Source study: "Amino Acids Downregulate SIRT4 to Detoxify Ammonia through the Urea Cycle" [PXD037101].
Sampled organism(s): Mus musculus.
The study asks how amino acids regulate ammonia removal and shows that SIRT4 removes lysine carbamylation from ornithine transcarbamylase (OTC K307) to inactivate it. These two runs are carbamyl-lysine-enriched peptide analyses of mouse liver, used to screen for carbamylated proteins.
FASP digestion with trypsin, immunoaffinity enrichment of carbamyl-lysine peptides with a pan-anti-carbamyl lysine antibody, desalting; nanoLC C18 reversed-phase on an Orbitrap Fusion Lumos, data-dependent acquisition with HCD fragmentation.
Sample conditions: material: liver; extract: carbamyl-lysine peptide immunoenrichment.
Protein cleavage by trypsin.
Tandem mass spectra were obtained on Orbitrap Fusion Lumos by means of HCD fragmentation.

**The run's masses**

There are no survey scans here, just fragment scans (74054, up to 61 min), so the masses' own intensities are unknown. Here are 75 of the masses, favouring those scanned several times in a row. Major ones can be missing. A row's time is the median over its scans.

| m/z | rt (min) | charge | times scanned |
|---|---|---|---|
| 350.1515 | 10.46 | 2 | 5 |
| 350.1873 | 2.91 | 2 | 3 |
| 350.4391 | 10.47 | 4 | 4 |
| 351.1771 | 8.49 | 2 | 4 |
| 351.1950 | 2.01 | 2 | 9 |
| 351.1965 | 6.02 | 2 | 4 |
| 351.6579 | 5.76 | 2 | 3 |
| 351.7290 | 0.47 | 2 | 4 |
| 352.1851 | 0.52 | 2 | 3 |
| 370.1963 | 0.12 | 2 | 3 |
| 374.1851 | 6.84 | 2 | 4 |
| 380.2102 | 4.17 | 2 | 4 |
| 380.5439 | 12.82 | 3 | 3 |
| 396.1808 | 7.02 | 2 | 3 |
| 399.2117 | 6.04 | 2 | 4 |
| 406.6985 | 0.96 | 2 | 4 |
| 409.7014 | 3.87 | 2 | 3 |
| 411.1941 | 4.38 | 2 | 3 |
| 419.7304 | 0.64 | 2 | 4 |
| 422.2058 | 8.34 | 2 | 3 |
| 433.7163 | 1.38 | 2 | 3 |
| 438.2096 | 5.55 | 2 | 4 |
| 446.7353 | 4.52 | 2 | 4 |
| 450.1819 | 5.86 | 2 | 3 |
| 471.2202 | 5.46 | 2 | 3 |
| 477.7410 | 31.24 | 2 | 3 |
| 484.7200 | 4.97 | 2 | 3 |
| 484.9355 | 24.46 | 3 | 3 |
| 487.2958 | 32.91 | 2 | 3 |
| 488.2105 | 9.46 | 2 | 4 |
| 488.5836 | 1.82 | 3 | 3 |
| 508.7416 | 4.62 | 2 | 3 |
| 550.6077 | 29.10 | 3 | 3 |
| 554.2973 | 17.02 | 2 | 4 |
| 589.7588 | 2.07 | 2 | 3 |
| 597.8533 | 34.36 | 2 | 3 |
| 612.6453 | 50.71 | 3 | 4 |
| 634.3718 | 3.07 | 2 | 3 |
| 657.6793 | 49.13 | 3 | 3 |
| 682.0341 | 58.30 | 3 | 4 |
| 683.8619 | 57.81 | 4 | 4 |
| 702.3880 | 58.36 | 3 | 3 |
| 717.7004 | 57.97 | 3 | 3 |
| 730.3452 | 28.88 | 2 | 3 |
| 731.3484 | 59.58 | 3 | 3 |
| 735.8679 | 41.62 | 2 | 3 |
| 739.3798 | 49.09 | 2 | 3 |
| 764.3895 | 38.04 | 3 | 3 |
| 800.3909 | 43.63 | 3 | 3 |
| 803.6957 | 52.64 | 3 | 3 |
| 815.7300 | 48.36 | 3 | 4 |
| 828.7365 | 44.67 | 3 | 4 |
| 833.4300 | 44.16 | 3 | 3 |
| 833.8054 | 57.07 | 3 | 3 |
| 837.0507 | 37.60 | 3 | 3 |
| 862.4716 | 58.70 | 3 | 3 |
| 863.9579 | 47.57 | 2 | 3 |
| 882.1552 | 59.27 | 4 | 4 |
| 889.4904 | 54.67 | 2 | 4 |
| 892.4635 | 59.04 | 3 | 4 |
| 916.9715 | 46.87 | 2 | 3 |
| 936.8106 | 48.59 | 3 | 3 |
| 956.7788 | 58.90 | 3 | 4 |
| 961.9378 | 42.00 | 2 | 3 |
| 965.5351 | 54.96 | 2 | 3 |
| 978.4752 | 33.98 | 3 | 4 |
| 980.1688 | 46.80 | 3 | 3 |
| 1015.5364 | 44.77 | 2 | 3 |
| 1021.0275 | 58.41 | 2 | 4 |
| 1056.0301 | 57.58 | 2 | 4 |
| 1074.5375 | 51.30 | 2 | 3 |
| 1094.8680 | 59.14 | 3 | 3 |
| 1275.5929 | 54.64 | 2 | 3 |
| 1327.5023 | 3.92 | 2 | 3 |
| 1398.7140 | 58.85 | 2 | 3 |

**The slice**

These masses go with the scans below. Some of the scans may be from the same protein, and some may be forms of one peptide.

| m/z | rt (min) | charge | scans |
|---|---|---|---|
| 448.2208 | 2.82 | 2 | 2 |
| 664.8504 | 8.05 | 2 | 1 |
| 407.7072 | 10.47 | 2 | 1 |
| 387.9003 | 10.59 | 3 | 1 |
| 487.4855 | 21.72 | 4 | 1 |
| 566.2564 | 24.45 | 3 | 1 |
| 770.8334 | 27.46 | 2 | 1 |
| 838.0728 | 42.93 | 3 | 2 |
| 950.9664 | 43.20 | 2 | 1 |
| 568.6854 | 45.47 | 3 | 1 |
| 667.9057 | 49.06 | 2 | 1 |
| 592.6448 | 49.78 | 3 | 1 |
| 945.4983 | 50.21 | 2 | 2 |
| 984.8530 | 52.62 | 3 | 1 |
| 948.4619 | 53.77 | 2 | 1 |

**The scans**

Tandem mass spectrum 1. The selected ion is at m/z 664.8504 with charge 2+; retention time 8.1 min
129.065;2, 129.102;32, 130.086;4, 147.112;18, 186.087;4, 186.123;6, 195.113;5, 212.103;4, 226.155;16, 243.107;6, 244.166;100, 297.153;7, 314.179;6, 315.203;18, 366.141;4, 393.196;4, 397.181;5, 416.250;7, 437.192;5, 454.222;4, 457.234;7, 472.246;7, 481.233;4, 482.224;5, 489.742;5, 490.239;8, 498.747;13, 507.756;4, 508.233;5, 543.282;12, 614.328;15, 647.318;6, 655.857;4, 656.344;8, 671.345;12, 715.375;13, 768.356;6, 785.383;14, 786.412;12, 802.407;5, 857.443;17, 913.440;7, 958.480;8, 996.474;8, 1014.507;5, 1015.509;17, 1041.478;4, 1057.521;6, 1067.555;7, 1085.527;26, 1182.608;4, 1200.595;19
Suggested sequence: KGQGTAAGNQTAPK
Probability correct: 99%
Source protein: FK506-binding protein 15 (Fkbp15, Q6P9Q6)
Peak annotations: 129.065 = internal AG, 129.102 = y1-H2O, 130.086 = y1-NH3, 147.112 = y1, 186.087 = internal GQ, 186.123 = b2, 226.155 = y2-H2O, 243.107 = internal NQ, 244.166 = y2, 297.153 = b3-NH3, 314.179 = b3, 315.203 = y3, 393.196 = b9++, 416.250 = y4, 457.234 = b10++, 472.246 = b5, 498.747 = b11-H2O++, 507.756 = b11++, 543.282 = b6, 614.328 = b7, 655.857 = precursor-H2O++, 656.344 = precursor-NH3++, 671.345 = b8, 715.375 = y7, 768.356 = b9-NH3, 785.383 = b9, 786.412 = y8, 857.443 = y9, 913.440 = b10, 958.480 = y10, 996.474 = b11-H2O, 1014.507 = b11, 1015.509 = y11, 1085.527 = b12, 1182.608 = b13, 1200.595 = y13

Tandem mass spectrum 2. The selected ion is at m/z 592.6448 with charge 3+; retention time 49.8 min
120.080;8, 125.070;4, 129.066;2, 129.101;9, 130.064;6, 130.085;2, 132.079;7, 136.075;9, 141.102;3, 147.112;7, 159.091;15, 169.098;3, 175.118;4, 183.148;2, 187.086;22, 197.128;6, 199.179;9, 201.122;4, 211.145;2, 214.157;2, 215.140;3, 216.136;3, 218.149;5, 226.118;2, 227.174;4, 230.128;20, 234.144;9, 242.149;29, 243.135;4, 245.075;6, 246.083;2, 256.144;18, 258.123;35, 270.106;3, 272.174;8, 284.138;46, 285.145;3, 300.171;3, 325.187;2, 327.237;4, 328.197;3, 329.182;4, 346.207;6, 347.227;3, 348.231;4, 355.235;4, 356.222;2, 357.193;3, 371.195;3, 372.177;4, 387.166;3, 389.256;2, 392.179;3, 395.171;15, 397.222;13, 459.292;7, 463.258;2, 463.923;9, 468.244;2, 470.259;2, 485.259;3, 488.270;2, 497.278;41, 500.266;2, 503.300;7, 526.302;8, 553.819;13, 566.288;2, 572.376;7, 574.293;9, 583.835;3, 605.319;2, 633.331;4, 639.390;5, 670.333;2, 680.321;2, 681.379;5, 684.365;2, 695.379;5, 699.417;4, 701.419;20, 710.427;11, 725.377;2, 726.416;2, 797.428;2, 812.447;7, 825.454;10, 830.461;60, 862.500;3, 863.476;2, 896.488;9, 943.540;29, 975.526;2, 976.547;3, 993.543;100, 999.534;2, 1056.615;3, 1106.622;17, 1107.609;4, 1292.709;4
Suggested sequence: AWEPWLPADALHTLR
Probability correct: 99%
Source protein: Sphingomyelin phosphodiesterase (Smpd1, Q04519)
Peak annotations: 159.091 = Imm-W, 175.118 = y1, 230.128 = a2, 258.123 = b2, 387.166 = b3, 389.256 = y3, 397.222 = internal PWL, 463.923 = y12+++, 468.244 = internal PADAL, 488.270 = y9-H2O++, 497.278 = y9++, 526.302 = y4, 553.819 = y10++, 639.390 = y5, 695.379 = y12++, 710.427 = y6, 825.454 = y7, 896.488 = y8, 975.526 = y9-H2O, 993.543 = y9, 1106.622 = y10, 1292.709 = y11

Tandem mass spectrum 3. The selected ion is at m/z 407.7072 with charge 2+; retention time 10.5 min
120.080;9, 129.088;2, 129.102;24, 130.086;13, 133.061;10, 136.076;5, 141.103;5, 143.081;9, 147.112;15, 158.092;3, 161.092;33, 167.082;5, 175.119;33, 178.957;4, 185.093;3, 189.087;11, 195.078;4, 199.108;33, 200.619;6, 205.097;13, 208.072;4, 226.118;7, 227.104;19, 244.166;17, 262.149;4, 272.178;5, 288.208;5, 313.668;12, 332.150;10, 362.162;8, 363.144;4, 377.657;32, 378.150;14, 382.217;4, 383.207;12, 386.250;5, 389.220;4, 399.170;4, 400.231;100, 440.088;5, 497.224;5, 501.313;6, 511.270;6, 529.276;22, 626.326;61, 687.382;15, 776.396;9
Suggested sequence: TSPEPQR
Probability correct: 95%
Source protein: Large proline-rich protein BAG6 (Bag6, Q9Z1R2)
Peak annotations: 158.092 = y1-NH3, 161.092 = a2, 167.082 = internal SP-H2O, 175.119 = y1, 185.093 = internal SP, 189.087 = b2, 199.108 = internal PE-CO, 226.118 = internal PQ, 227.104 = internal PE, 313.668 = y5++, 382.217 = y3-H2O, 383.207 = y3-NH3, 400.231 = y3, 511.270 = y4-H2O, 529.276 = y4, 626.326 = y5

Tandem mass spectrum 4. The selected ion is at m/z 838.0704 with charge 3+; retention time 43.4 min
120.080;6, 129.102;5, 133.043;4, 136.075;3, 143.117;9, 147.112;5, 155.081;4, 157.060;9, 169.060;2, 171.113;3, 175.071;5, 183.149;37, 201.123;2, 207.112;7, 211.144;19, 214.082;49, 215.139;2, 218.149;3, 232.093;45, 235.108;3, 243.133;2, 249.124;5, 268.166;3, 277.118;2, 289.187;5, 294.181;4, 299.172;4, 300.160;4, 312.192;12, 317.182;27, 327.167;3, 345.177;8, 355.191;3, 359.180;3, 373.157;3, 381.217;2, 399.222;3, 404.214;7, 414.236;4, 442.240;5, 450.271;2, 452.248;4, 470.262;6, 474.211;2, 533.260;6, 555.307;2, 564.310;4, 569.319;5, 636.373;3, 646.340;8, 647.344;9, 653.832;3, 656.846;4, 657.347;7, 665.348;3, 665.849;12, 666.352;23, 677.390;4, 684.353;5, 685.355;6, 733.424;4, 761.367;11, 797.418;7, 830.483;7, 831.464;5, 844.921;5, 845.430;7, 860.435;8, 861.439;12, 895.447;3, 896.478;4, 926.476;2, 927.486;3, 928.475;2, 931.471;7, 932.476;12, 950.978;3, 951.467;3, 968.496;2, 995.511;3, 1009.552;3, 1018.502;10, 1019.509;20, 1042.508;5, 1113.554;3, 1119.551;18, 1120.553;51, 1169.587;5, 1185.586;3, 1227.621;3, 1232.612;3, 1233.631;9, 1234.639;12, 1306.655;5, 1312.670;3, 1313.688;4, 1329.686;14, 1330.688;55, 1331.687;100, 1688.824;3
Suggested sequence: SFC(cam)SLQTPEGVHC(cam)LVGSTLTYR
Probability correct: 90%
Source protein: Arylamine N-acetyltransferase 2 (Nat2, P50295)
Peak annotations: 120.080 = Imm-F, 133.043 = Imm-C(cam), 136.075 = Imm-Y, 207.112 = a2, 235.108 = b2, 653.832 = y11++, 797.418 = y7, 844.921 = y15++, 845.430 = y15++ isotope, 895.447 = y16++, 896.478 = y8, 950.978 = y17-NH3++, 1009.552 = y9, 1169.587 = y10, 1306.655 = y11, 1688.824 = y15

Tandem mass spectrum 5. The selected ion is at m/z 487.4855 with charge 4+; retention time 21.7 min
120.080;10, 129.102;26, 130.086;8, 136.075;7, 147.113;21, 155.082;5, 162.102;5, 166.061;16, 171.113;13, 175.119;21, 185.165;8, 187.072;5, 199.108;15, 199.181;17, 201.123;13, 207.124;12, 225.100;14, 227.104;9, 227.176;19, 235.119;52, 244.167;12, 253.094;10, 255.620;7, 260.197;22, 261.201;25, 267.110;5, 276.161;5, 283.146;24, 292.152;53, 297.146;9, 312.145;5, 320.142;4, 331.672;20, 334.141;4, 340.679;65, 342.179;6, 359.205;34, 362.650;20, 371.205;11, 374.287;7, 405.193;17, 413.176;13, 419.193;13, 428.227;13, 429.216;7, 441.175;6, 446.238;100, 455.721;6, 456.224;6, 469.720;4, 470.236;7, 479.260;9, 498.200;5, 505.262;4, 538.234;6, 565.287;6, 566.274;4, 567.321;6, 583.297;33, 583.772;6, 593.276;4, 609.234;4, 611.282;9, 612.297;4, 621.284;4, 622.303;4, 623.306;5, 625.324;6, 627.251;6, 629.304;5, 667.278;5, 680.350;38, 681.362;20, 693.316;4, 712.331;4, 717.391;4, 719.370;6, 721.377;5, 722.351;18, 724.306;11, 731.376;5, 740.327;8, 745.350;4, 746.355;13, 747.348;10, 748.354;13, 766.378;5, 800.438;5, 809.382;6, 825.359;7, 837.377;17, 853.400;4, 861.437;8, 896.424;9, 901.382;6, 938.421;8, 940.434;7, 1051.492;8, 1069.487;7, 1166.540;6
Suggested sequence: TPESSHEGLITDPHSPSR
Probability correct: 99%
Source protein: Endothelin-converting enzyme 1 (Ece1, Q4PZA2)
Peak annotations: 171.113 = a2, 175.119 = y1, 187.072 = internal EG, 199.108 = b2, 199.181 = internal LI-CO, 207.124 = internal PH-CO, 225.100 = internal SH, 227.104 = internal PE, 227.176 = internal LI, 235.119 = internal PH, 267.110 = internal HE, 283.146 = y5-H2O++, 292.152 = y5++, 320.142 = b6++, 331.672 = y6-H2O++, 340.679 = y6++, 342.179 = y3-NH3, 359.205 = y3, 413.176 = b8++, 428.227 = y4-H2O, 429.216 = y4-NH3, 441.175 = internal ESSH, 446.238 = y4, 469.720 = b9++, 505.262 = y9++, 565.287 = y5-H2O, 566.274 = y5-NH3, 583.297 = y5, 680.350 = y6, 896.424 = y8, 938.421 = b9

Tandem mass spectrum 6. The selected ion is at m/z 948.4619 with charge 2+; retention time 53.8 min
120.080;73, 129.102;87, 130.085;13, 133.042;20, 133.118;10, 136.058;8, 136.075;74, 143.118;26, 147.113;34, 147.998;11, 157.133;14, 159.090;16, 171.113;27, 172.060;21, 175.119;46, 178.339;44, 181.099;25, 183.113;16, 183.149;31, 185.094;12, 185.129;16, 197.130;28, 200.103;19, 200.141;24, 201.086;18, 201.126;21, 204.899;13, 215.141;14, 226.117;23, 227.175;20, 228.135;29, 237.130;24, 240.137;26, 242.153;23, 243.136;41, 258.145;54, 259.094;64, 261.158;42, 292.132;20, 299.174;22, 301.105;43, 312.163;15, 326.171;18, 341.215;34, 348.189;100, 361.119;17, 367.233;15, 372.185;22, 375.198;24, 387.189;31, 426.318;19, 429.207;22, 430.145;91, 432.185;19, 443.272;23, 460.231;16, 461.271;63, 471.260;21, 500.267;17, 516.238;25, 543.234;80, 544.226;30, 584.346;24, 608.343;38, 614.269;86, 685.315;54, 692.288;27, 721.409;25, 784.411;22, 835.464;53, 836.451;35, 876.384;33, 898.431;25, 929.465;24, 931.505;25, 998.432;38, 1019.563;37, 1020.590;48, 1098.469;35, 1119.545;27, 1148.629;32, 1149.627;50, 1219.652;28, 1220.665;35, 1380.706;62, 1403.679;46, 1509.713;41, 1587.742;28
Suggested sequence: SGLEEC(cam)AEALN(deam)LFLSNK
Probability correct: 80%
Source protein: Tetratricopeptide repeat protein 39B (Ttc39b, Q8BYY4), if the peptide is right
Peak annotations: 120.080 = Imm-F, 129.102 = y1-H2O, 130.085 = y1-NH3, 133.042 = Imm-C(cam), 147.113 = y1, 240.137 = b3-H2O, 258.145 = b3, 261.158 = y2, 348.189 = y3, 361.119 = internal EC(cam)A, 387.189 = b4, 461.271 = y4, 516.238 = b5, 608.343 = y5, 836.451 = y7, 1020.590 = y9, 1149.627 = y10, 1220.665 = y11, 1380.706 = y12, 1509.713 = y13

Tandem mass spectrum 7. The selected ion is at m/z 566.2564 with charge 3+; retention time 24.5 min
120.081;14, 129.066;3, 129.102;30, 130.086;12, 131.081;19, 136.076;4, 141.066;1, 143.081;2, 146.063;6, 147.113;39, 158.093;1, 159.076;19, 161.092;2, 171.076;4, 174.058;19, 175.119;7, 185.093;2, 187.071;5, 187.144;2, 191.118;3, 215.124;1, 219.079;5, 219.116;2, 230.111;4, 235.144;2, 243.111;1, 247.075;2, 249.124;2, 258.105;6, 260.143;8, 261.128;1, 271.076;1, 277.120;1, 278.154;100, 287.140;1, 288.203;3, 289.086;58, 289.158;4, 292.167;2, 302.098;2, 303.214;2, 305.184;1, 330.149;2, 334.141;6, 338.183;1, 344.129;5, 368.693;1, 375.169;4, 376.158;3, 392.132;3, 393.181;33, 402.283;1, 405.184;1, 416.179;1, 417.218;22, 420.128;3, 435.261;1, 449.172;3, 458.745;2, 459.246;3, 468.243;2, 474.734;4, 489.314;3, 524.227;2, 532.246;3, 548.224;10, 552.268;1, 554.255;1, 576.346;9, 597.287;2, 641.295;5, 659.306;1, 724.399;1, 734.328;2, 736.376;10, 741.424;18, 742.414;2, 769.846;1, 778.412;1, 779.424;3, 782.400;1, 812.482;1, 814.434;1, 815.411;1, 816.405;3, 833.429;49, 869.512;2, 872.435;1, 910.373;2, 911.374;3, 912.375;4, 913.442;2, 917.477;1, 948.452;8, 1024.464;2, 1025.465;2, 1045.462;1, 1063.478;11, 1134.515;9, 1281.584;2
Suggested sequence: SAAGEFADDPC(cam)SSVKR
Probability correct: 99%
Source protein: Catenin alpha-1 (Ctnna1, P26231)
Peak annotations: 120.081 = Imm-F, 131.081 = a2, 141.066 = b2-H2O, 158.093 = y1-NH3, 159.076 = b2, 175.119 = y1, 230.111 = b3, 287.140 = b4, 302.098 = internal ADD, 303.214 = y2, 334.141 = internal GEF, 368.693 = y6++, 402.283 = y3, 416.179 = b5, 417.218 = y7++, 474.734 = y8++, 489.314 = y4, 532.246 = y9++, 576.346 = y5, 641.295 = y11++, 734.328 = y13++, 736.376 = y6, 769.846 = y14++, 815.411 = y7-H2O, 816.405 = y7-NH3, 833.429 = y7, 948.452 = y8, 1045.462 = y9-H2O, 1063.478 = y9, 1134.515 = y10, 1281.584 = y11

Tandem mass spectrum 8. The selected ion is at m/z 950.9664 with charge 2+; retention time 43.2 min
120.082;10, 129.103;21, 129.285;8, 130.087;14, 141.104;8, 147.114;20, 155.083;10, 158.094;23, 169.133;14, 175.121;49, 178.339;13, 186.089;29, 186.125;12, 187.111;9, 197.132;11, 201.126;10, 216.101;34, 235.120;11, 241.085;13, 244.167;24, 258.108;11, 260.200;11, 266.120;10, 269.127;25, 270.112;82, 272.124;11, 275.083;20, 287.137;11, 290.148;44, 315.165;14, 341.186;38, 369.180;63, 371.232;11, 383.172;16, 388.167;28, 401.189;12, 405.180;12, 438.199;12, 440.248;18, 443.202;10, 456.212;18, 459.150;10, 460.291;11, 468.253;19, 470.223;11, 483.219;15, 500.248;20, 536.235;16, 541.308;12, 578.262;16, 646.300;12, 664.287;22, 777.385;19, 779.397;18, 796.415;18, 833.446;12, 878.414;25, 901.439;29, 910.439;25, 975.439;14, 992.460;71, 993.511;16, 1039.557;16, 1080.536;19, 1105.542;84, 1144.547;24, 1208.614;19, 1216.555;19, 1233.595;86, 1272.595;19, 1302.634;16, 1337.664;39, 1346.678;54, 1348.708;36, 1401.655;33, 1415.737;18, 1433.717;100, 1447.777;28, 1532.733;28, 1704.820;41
Suggested sequence: VPGDVSLQINTLQMDDR
Probability correct: 90%
Source protein: V-set and immunoglobulin domain containing 4 (Vsig4, F6TUL9)
Peak annotations: 155.083 = internal PG, 158.094 = y1-NH3, 169.133 = a2, 175.121 = y1, 187.111 = internal VS, 197.132 = b2, 201.126 = internal SL, 216.101 = internal NT, 270.112 = internal PGD, 290.148 = y2, 341.186 = a4, 369.180 = b4, 405.180 = y3, 456.212 = internal PGDVS, 468.253 = b5, 664.287 = y5, 779.397 = b8-NH3, 796.415 = b8, 878.414 = y7, 901.439 = y16++, 975.439 = y8-NH3, 992.460 = y8, 1105.542 = y9, 1216.555 = y10-NH3, 1233.595 = y10, 1346.678 = y11, 1348.708 = b13-NH3, 1433.717 = y12, 1704.820 = y15

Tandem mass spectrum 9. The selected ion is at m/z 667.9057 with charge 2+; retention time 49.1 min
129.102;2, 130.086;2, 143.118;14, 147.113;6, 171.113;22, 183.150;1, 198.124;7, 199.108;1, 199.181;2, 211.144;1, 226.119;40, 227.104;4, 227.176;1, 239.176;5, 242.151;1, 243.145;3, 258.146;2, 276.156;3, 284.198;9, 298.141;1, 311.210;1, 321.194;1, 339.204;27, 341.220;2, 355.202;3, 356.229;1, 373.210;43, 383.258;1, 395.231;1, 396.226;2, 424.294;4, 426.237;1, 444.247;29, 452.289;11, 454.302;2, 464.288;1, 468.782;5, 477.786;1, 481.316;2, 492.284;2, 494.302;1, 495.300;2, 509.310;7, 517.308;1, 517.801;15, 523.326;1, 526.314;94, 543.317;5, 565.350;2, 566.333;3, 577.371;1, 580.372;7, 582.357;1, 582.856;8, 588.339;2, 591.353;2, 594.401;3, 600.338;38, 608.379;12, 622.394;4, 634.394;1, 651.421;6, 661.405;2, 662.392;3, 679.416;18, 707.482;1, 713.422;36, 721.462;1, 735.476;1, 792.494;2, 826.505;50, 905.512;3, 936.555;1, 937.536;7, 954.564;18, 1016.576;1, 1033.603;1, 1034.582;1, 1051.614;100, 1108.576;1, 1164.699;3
Suggested sequence: GLIPQLIGVAPEK
Probability correct: 50%
Not ruled out: GLLPQLLGVAPEK 50%
Leucine and isoleucine cannot be told apart here.
Source protein: Electrogenic aspartate/glutamate antiporter SLC25A13, mitochondrial (Slc25a13, Q9QXX4) (or a close relative)
Peak annotations for the leading candidate: 129.102 = y1-H2O, 130.086 = y1-NH3, 143.118 = a2, 147.113 = y1, 171.113 = b2, 183.150 = internal IP-CO, 198.124 = internal PQ-CO, 199.108 = internal PE-CO, 199.181 = internal LI-CO, 211.144 = internal IP, 226.119 = internal PQ, 227.104 = internal PE, 227.176 = internal LI, 242.151 = internal QL, 258.146 = y2-H2O, 276.156 = y2, 284.198 = b3, 298.141 = internal APE, 339.204 = internal IPQ, 341.220 = internal IGVA, 355.202 = y3-H2O, 373.210 = y3, 426.237 = y4-H2O, 444.247 = y4, 452.289 = internal LIPQ, 468.782 = y9-H2O++, 477.786 = y9++, 481.316 = a5, 492.284 = b5-NH3, 509.310 = b5, 517.308 = y10-H2O++, 517.801 = y10-NH3++, 526.314 = y10++, 543.317 = y5, 582.856 = y11++, 594.401 = a6, 600.338 = y6, 608.379 = internal PQLIGV, 622.394 = b6, 707.482 = a7, 713.422 = y7, 735.476 = b7, 792.494 = b8, 826.505 = y8, 936.555 = y9-H2O, 937.536 = y9-NH3, 954.564 = y9, 1033.603 = y10-H2O, 1034.582 = y10-NH3, 1051.614 = y10, 1164.699 = y11

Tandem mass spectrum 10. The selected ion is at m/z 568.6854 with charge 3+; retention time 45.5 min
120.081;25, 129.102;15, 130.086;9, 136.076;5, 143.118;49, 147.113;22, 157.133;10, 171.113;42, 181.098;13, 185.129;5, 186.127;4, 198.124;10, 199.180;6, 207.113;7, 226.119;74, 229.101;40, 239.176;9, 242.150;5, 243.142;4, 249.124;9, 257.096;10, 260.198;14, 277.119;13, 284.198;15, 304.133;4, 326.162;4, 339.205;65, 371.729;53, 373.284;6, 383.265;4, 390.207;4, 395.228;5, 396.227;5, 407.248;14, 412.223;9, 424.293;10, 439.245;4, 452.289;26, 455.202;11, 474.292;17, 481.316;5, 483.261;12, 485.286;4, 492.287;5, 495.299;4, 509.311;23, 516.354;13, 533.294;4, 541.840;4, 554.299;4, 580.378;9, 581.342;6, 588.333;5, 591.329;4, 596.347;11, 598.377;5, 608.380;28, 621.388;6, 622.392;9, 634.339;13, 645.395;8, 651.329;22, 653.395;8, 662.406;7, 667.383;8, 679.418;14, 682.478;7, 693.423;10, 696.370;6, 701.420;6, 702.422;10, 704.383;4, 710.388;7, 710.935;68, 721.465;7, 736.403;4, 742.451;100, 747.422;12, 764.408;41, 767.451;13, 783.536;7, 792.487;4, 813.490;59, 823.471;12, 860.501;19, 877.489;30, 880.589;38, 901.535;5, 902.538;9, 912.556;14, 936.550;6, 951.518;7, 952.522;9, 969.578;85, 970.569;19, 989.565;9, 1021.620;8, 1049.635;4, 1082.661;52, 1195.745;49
Suggested sequence: GLLPQLLGVAPEK(cam)AIK
Probability correct: 70%
Source protein: Electrogenic aspartate/glutamate antiporter SLC25A13, mitochondrial (Slc25a13, Q9QXX4) (or a close relative), if the peptide is right
Peak annotations: 129.102 = y1-H2O, 130.086 = y1-NH3, 143.118 = a2, 147.113 = y1, 157.133 = internal AI-CO, 171.113 = b2, 185.129 = internal AI, 198.124 = internal PQ-CO, 226.119 = internal PQ, 242.150 = internal QL, 260.198 = y2, 284.198 = b3, 339.205 = internal LPQ, 371.729 = y6++, 383.265 = internal LLGV, 407.248 = y7++, 412.223 = internal PEK(cam), 452.289 = internal LLPQ, 474.292 = y13+++, 481.316 = a5, 483.261 = internal APEK(cam), 485.286 = y9++, 492.287 = b5-NH3, 509.311 = b5, 516.354 = y4, 541.840 = y10++, 596.347 = internal PEK(cam)AI, 598.377 = y11++, 608.380 = internal PQLLGV, 622.392 = b6, 645.395 = y5, 653.395 = y12-H2O++, 662.406 = y12++, 702.422 = y13-NH3++, 710.935 = y13++, 742.451 = y6, 813.490 = y7, 912.556 = y8, 969.578 = y9, 1082.661 = y10, 1195.745 = y11

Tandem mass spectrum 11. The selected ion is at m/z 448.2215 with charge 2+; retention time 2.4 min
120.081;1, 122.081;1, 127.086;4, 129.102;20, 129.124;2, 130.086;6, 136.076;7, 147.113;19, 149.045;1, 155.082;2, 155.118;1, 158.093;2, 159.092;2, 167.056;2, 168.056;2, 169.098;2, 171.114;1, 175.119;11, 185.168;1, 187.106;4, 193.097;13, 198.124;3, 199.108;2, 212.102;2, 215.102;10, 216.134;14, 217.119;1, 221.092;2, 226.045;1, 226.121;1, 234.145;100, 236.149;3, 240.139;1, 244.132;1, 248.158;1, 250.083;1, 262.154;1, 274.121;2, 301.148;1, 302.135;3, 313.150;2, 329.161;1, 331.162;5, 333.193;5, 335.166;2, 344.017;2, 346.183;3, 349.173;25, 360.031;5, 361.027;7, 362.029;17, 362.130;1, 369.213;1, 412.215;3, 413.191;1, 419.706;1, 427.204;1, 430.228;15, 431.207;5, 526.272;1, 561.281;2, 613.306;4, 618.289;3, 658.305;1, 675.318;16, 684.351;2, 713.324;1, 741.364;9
Suggested sequence: GPGASVHDR
Probability correct: 90%
Source protein: Large proline-rich protein BAG6 (Bag6, Q9Z1R2)
Peak annotations: 127.086 = a2, 155.082 = b2, 158.093 = y1-NH3, 175.119 = y1, 212.102 = b3, 427.204 = y3, 526.272 = y4, 613.306 = y5, 741.364 = y7

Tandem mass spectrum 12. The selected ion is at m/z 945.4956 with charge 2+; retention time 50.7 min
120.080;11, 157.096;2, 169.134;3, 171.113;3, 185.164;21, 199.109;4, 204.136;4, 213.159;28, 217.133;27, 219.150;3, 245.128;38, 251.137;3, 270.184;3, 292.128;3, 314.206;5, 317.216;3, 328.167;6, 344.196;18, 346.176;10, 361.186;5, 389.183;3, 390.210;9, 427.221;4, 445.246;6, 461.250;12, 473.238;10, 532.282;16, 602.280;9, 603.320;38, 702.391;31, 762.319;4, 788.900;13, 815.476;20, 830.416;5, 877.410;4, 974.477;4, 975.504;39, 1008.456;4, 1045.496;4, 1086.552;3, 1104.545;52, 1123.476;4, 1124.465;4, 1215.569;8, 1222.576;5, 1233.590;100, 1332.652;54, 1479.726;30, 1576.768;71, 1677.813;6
Suggested sequence: VLTPFVEEC(cam)LVAAAGGTR
Probability correct: 99%
Source protein: Electrogenic aspartate/glutamate antiporter SLC25A13, mitochondrial (Slc25a13, Q9QXX4)
Peak annotations: 120.080 = Imm-F, 171.113 = internal VA, 185.164 = a2, 199.109 = internal TP, 213.159 = b2, 217.133 = internal PF-CO, 245.128 = internal PF, 314.206 = b3, 328.167 = internal TPF-H2O, 344.196 = internal PFV, 346.176 = internal TPF, 390.210 = y4, 445.246 = internal TPFV, 461.250 = y5, 473.238 = internal PFVE, 532.282 = y6, 602.280 = internal PFVEE, 603.320 = y7, 702.391 = y8, 788.900 = y15++, 815.476 = y9, 830.416 = y16-H2O++, 975.504 = y10, 1086.552 = y11-H2O, 1104.545 = y11, 1215.569 = y12-H2O, 1233.590 = y12, 1332.652 = y13, 1479.726 = y14, 1576.768 = y15, 1677.813 = y16

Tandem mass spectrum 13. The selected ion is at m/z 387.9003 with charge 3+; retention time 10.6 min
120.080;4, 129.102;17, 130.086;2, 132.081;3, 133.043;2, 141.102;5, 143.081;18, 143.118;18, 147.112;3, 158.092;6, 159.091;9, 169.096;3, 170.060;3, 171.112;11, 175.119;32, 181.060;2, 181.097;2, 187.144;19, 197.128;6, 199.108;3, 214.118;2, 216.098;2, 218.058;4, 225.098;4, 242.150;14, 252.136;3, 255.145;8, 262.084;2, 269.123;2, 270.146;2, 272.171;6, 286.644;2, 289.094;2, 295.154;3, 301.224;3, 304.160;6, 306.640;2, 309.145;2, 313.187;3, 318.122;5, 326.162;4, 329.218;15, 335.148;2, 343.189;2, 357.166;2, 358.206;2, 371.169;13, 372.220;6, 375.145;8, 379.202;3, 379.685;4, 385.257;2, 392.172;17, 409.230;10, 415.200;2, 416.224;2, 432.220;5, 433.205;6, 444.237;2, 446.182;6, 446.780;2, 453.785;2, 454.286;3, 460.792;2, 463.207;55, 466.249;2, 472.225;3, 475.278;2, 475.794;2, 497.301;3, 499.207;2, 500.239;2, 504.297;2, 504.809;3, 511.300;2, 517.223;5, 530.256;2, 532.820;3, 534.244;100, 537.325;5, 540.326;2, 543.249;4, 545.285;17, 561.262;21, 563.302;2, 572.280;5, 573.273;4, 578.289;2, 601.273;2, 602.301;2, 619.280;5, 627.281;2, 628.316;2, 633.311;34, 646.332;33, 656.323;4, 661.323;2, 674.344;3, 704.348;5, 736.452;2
Suggested sequence: not identified
Seems to contain ions of: AAVAAGC(cam)R/2 at m/z 388.20, with 143.081 = b2, 175.119 = y1, 242.150 = b3, 313.187 = b4, 335.148 = y2, 392.172 = y3, 463.207 = y4, 534.244 = y5, 601.273 = b7, 633.311 = y6, 704.348 = y7

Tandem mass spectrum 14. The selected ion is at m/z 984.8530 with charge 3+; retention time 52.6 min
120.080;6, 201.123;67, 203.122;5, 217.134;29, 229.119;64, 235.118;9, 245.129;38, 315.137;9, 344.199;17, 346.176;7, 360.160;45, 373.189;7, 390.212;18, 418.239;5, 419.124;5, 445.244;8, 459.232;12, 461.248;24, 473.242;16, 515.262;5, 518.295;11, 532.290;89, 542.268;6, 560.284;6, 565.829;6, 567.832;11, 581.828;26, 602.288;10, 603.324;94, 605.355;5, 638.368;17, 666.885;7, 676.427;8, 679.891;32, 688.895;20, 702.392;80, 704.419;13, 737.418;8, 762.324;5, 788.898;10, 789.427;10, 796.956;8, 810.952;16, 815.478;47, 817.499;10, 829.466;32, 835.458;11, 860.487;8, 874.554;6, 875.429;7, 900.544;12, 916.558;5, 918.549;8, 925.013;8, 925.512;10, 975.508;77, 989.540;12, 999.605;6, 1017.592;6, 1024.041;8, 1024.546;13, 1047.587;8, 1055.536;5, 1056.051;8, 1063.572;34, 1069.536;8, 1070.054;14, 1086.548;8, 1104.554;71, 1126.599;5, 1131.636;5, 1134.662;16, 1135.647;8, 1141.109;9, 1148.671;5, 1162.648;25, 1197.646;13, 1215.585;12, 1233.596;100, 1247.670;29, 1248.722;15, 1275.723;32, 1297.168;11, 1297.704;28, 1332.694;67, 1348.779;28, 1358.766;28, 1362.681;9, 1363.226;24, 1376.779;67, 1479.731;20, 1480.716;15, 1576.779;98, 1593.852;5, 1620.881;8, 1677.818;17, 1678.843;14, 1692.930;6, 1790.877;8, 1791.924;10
Against scan 12, this peptide measures about 1062.56 Da heavier. The peaks in common include that scan's y9, y10, y11, y12, y14, y15, y15++ and y16. Shifted by that mass: that scan's b2 to 1275.723 (b11 here), b3 to 1376.779 (b12 here).
Suggested sequence: DIMVTIRPHVLTPFVEEC(cam)LVAAAGGTR
Probability correct: 99%
Source protein: Electrogenic aspartate/glutamate antiporter SLC25A13, mitochondrial (Slc25a13, Q9QXX4)
Peak annotations: 120.080 = Imm-F, 201.123 = a2, 217.134 = internal PF-CO, 229.119 = b2, 235.118 = internal PH, 245.129 = internal PF, 344.199 = internal IMV, 346.176 = internal TPF, 360.160 = b3, 373.189 = y4-NH3, 390.212 = y4, 419.124 = internal EEC(cam), 445.244 = internal TPFV, 459.232 = b4, 461.248 = y5, 473.242 = internal PFVE, 515.262 = y6-NH3, 532.290 = y6, 542.268 = b5-H2O, 560.284 = b5, 581.828 = b10++, 602.288 = internal PFVEE, 603.324 = y7, 638.368 = b11++, 679.891 = b12-H2O++, 688.895 = b12++, 702.392 = y8, 737.418 = b13++, 788.898 = y15++, 810.952 = b14++, 815.478 = y9, 829.466 = b7, 860.487 = b15++, 925.013 = b16++, 925.512 = b16++ isotope, 975.508 = y10, 989.540 = b17++, 1063.572 = b9, 1069.536 = b18++, 1086.548 = y11-H2O, 1104.554 = y11, 1162.648 = b10, 1215.585 = y12-H2O, 1233.596 = y12, 1247.670 = y23++, 1275.723 = b11, 1348.779 = a12, 1358.766 = b12-H2O, 1376.779 = b12, 1479.731 = y14, 1576.779 = y15, 1620.881 = b14, 1677.818 = y16

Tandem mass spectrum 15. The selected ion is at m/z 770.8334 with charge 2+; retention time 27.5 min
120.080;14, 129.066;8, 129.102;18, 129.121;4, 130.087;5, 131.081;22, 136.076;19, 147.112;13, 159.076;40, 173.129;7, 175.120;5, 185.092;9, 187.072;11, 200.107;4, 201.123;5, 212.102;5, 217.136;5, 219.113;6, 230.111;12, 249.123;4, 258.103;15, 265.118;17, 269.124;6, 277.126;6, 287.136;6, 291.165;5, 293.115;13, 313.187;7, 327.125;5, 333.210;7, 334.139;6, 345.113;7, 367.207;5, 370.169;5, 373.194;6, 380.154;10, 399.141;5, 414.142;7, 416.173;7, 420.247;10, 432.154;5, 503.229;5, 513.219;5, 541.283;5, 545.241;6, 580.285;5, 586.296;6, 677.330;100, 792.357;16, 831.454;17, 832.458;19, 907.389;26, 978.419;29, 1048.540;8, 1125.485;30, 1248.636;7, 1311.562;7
Compared with scan 7, the neutral mass is about 156.10 Da lighter. Shared peaks include that scan's b2, b3, b4 and b5. Shifted by that mass: that scan's y4 to 333.210 (y3 here), y5 to 420.247 (y4 here), y6 to 580.285 (y5 here), y7 to 677.330 (y6 here), y8 to 792.357 (y7 here).
Suggested sequence: SAAGEFADDPC(cam)SSVK
Probability correct: 99%
Source protein: Catenin alpha-1 (Ctnna1, P26231)
Peak annotations: 120.080 = Imm-F, 129.066 = internal AG, 129.102 = y1-H2O, 130.087 = y1-NH3, 131.081 = a2, 147.112 = y1, 159.076 = b2, 187.072 = internal GE, 212.102 = b3-H2O, 219.113 = internal FA, 230.111 = b3, 269.124 = b4-H2O, 287.136 = b4, 333.210 = y3, 334.139 = internal GEF, 416.173 = b5, 420.247 = y4, 432.154 = internal PC(cam)SS, 545.241 = b6-H2O, 580.285 = y5, 677.330 = y6, 792.357 = y7, 907.389 = y8, 978.419 = y9, 1125.485 = y10, 1311.562 = y12

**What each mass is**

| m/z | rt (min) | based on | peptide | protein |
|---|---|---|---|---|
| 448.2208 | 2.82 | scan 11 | GPGASVHDR | Bag6 |
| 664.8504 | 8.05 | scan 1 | KGQGTAAGNQTAPK | Fkbp15 |
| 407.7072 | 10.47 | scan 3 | TSPEPQR | Bag6 |
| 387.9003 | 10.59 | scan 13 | no label | - |
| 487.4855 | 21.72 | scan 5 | TPESSHEGLITDPHSPSR | Ece1 |
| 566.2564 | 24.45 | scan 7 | SAAGEFADDPC(cam)SSVKR | Ctnna1 |
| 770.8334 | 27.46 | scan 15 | SAAGEFADDPC(cam)SSVK | Ctnna1 |
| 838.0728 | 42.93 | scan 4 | SFC(cam)SLQTPEGVHC(cam)LVGSTLTYR | Nat2 |
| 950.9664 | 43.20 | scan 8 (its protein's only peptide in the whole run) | VPGDVSLQINTLQMDDR | Vsig4 (rests on one peptide) |
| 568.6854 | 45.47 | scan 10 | GLLPQLLGVAPEK(cam)AIK (uncertain) | Slc25a13 (or a close relative), if the peptide is right |
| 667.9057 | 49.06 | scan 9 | GLIPQLIGVAPEK (I or L uncertain) | Slc25a13 (or a close relative) |
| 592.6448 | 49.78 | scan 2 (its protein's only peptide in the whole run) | AWEPWLPADALHTLR | Smpd1 (rests on one peptide) |
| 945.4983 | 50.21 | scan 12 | VLTPFVEEC(cam)LVAAAGGTR | Slc25a13 |
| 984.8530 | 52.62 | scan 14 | DIMVTIRPHVLTPFVEEC(cam)LVAAAGGTR | Slc25a13 |
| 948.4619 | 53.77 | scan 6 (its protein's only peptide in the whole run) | SGLEEC(cam)AEALN(deam)LFLSNK (uncertain) | Ttc39b, if the peptide is right (rests on one peptide) |

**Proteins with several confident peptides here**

- Scans 3 and 11: 2 peptides of Large proline-rich protein BAG6 (Bag6, Q9Z1R2). These scans cover residues 119-127 and 985-991 of its 1154 residues.
- Scans 7 and 15: 2 peptides of Catenin alpha-1 (Ctnna1, P26231). These scans cover residues 106-121 of its 906 residues.
- Scans 9, 12 and 14: 3 peptides of Electrogenic aspartate/glutamate antiporter SLC25A13, mitochondrial (Slc25a13, Q9QXX4). These scans cover residues 185-211 and 394-406 of its 676 residues. 1 of the peptides could also come from a close relative. Scan 10 may belong here too.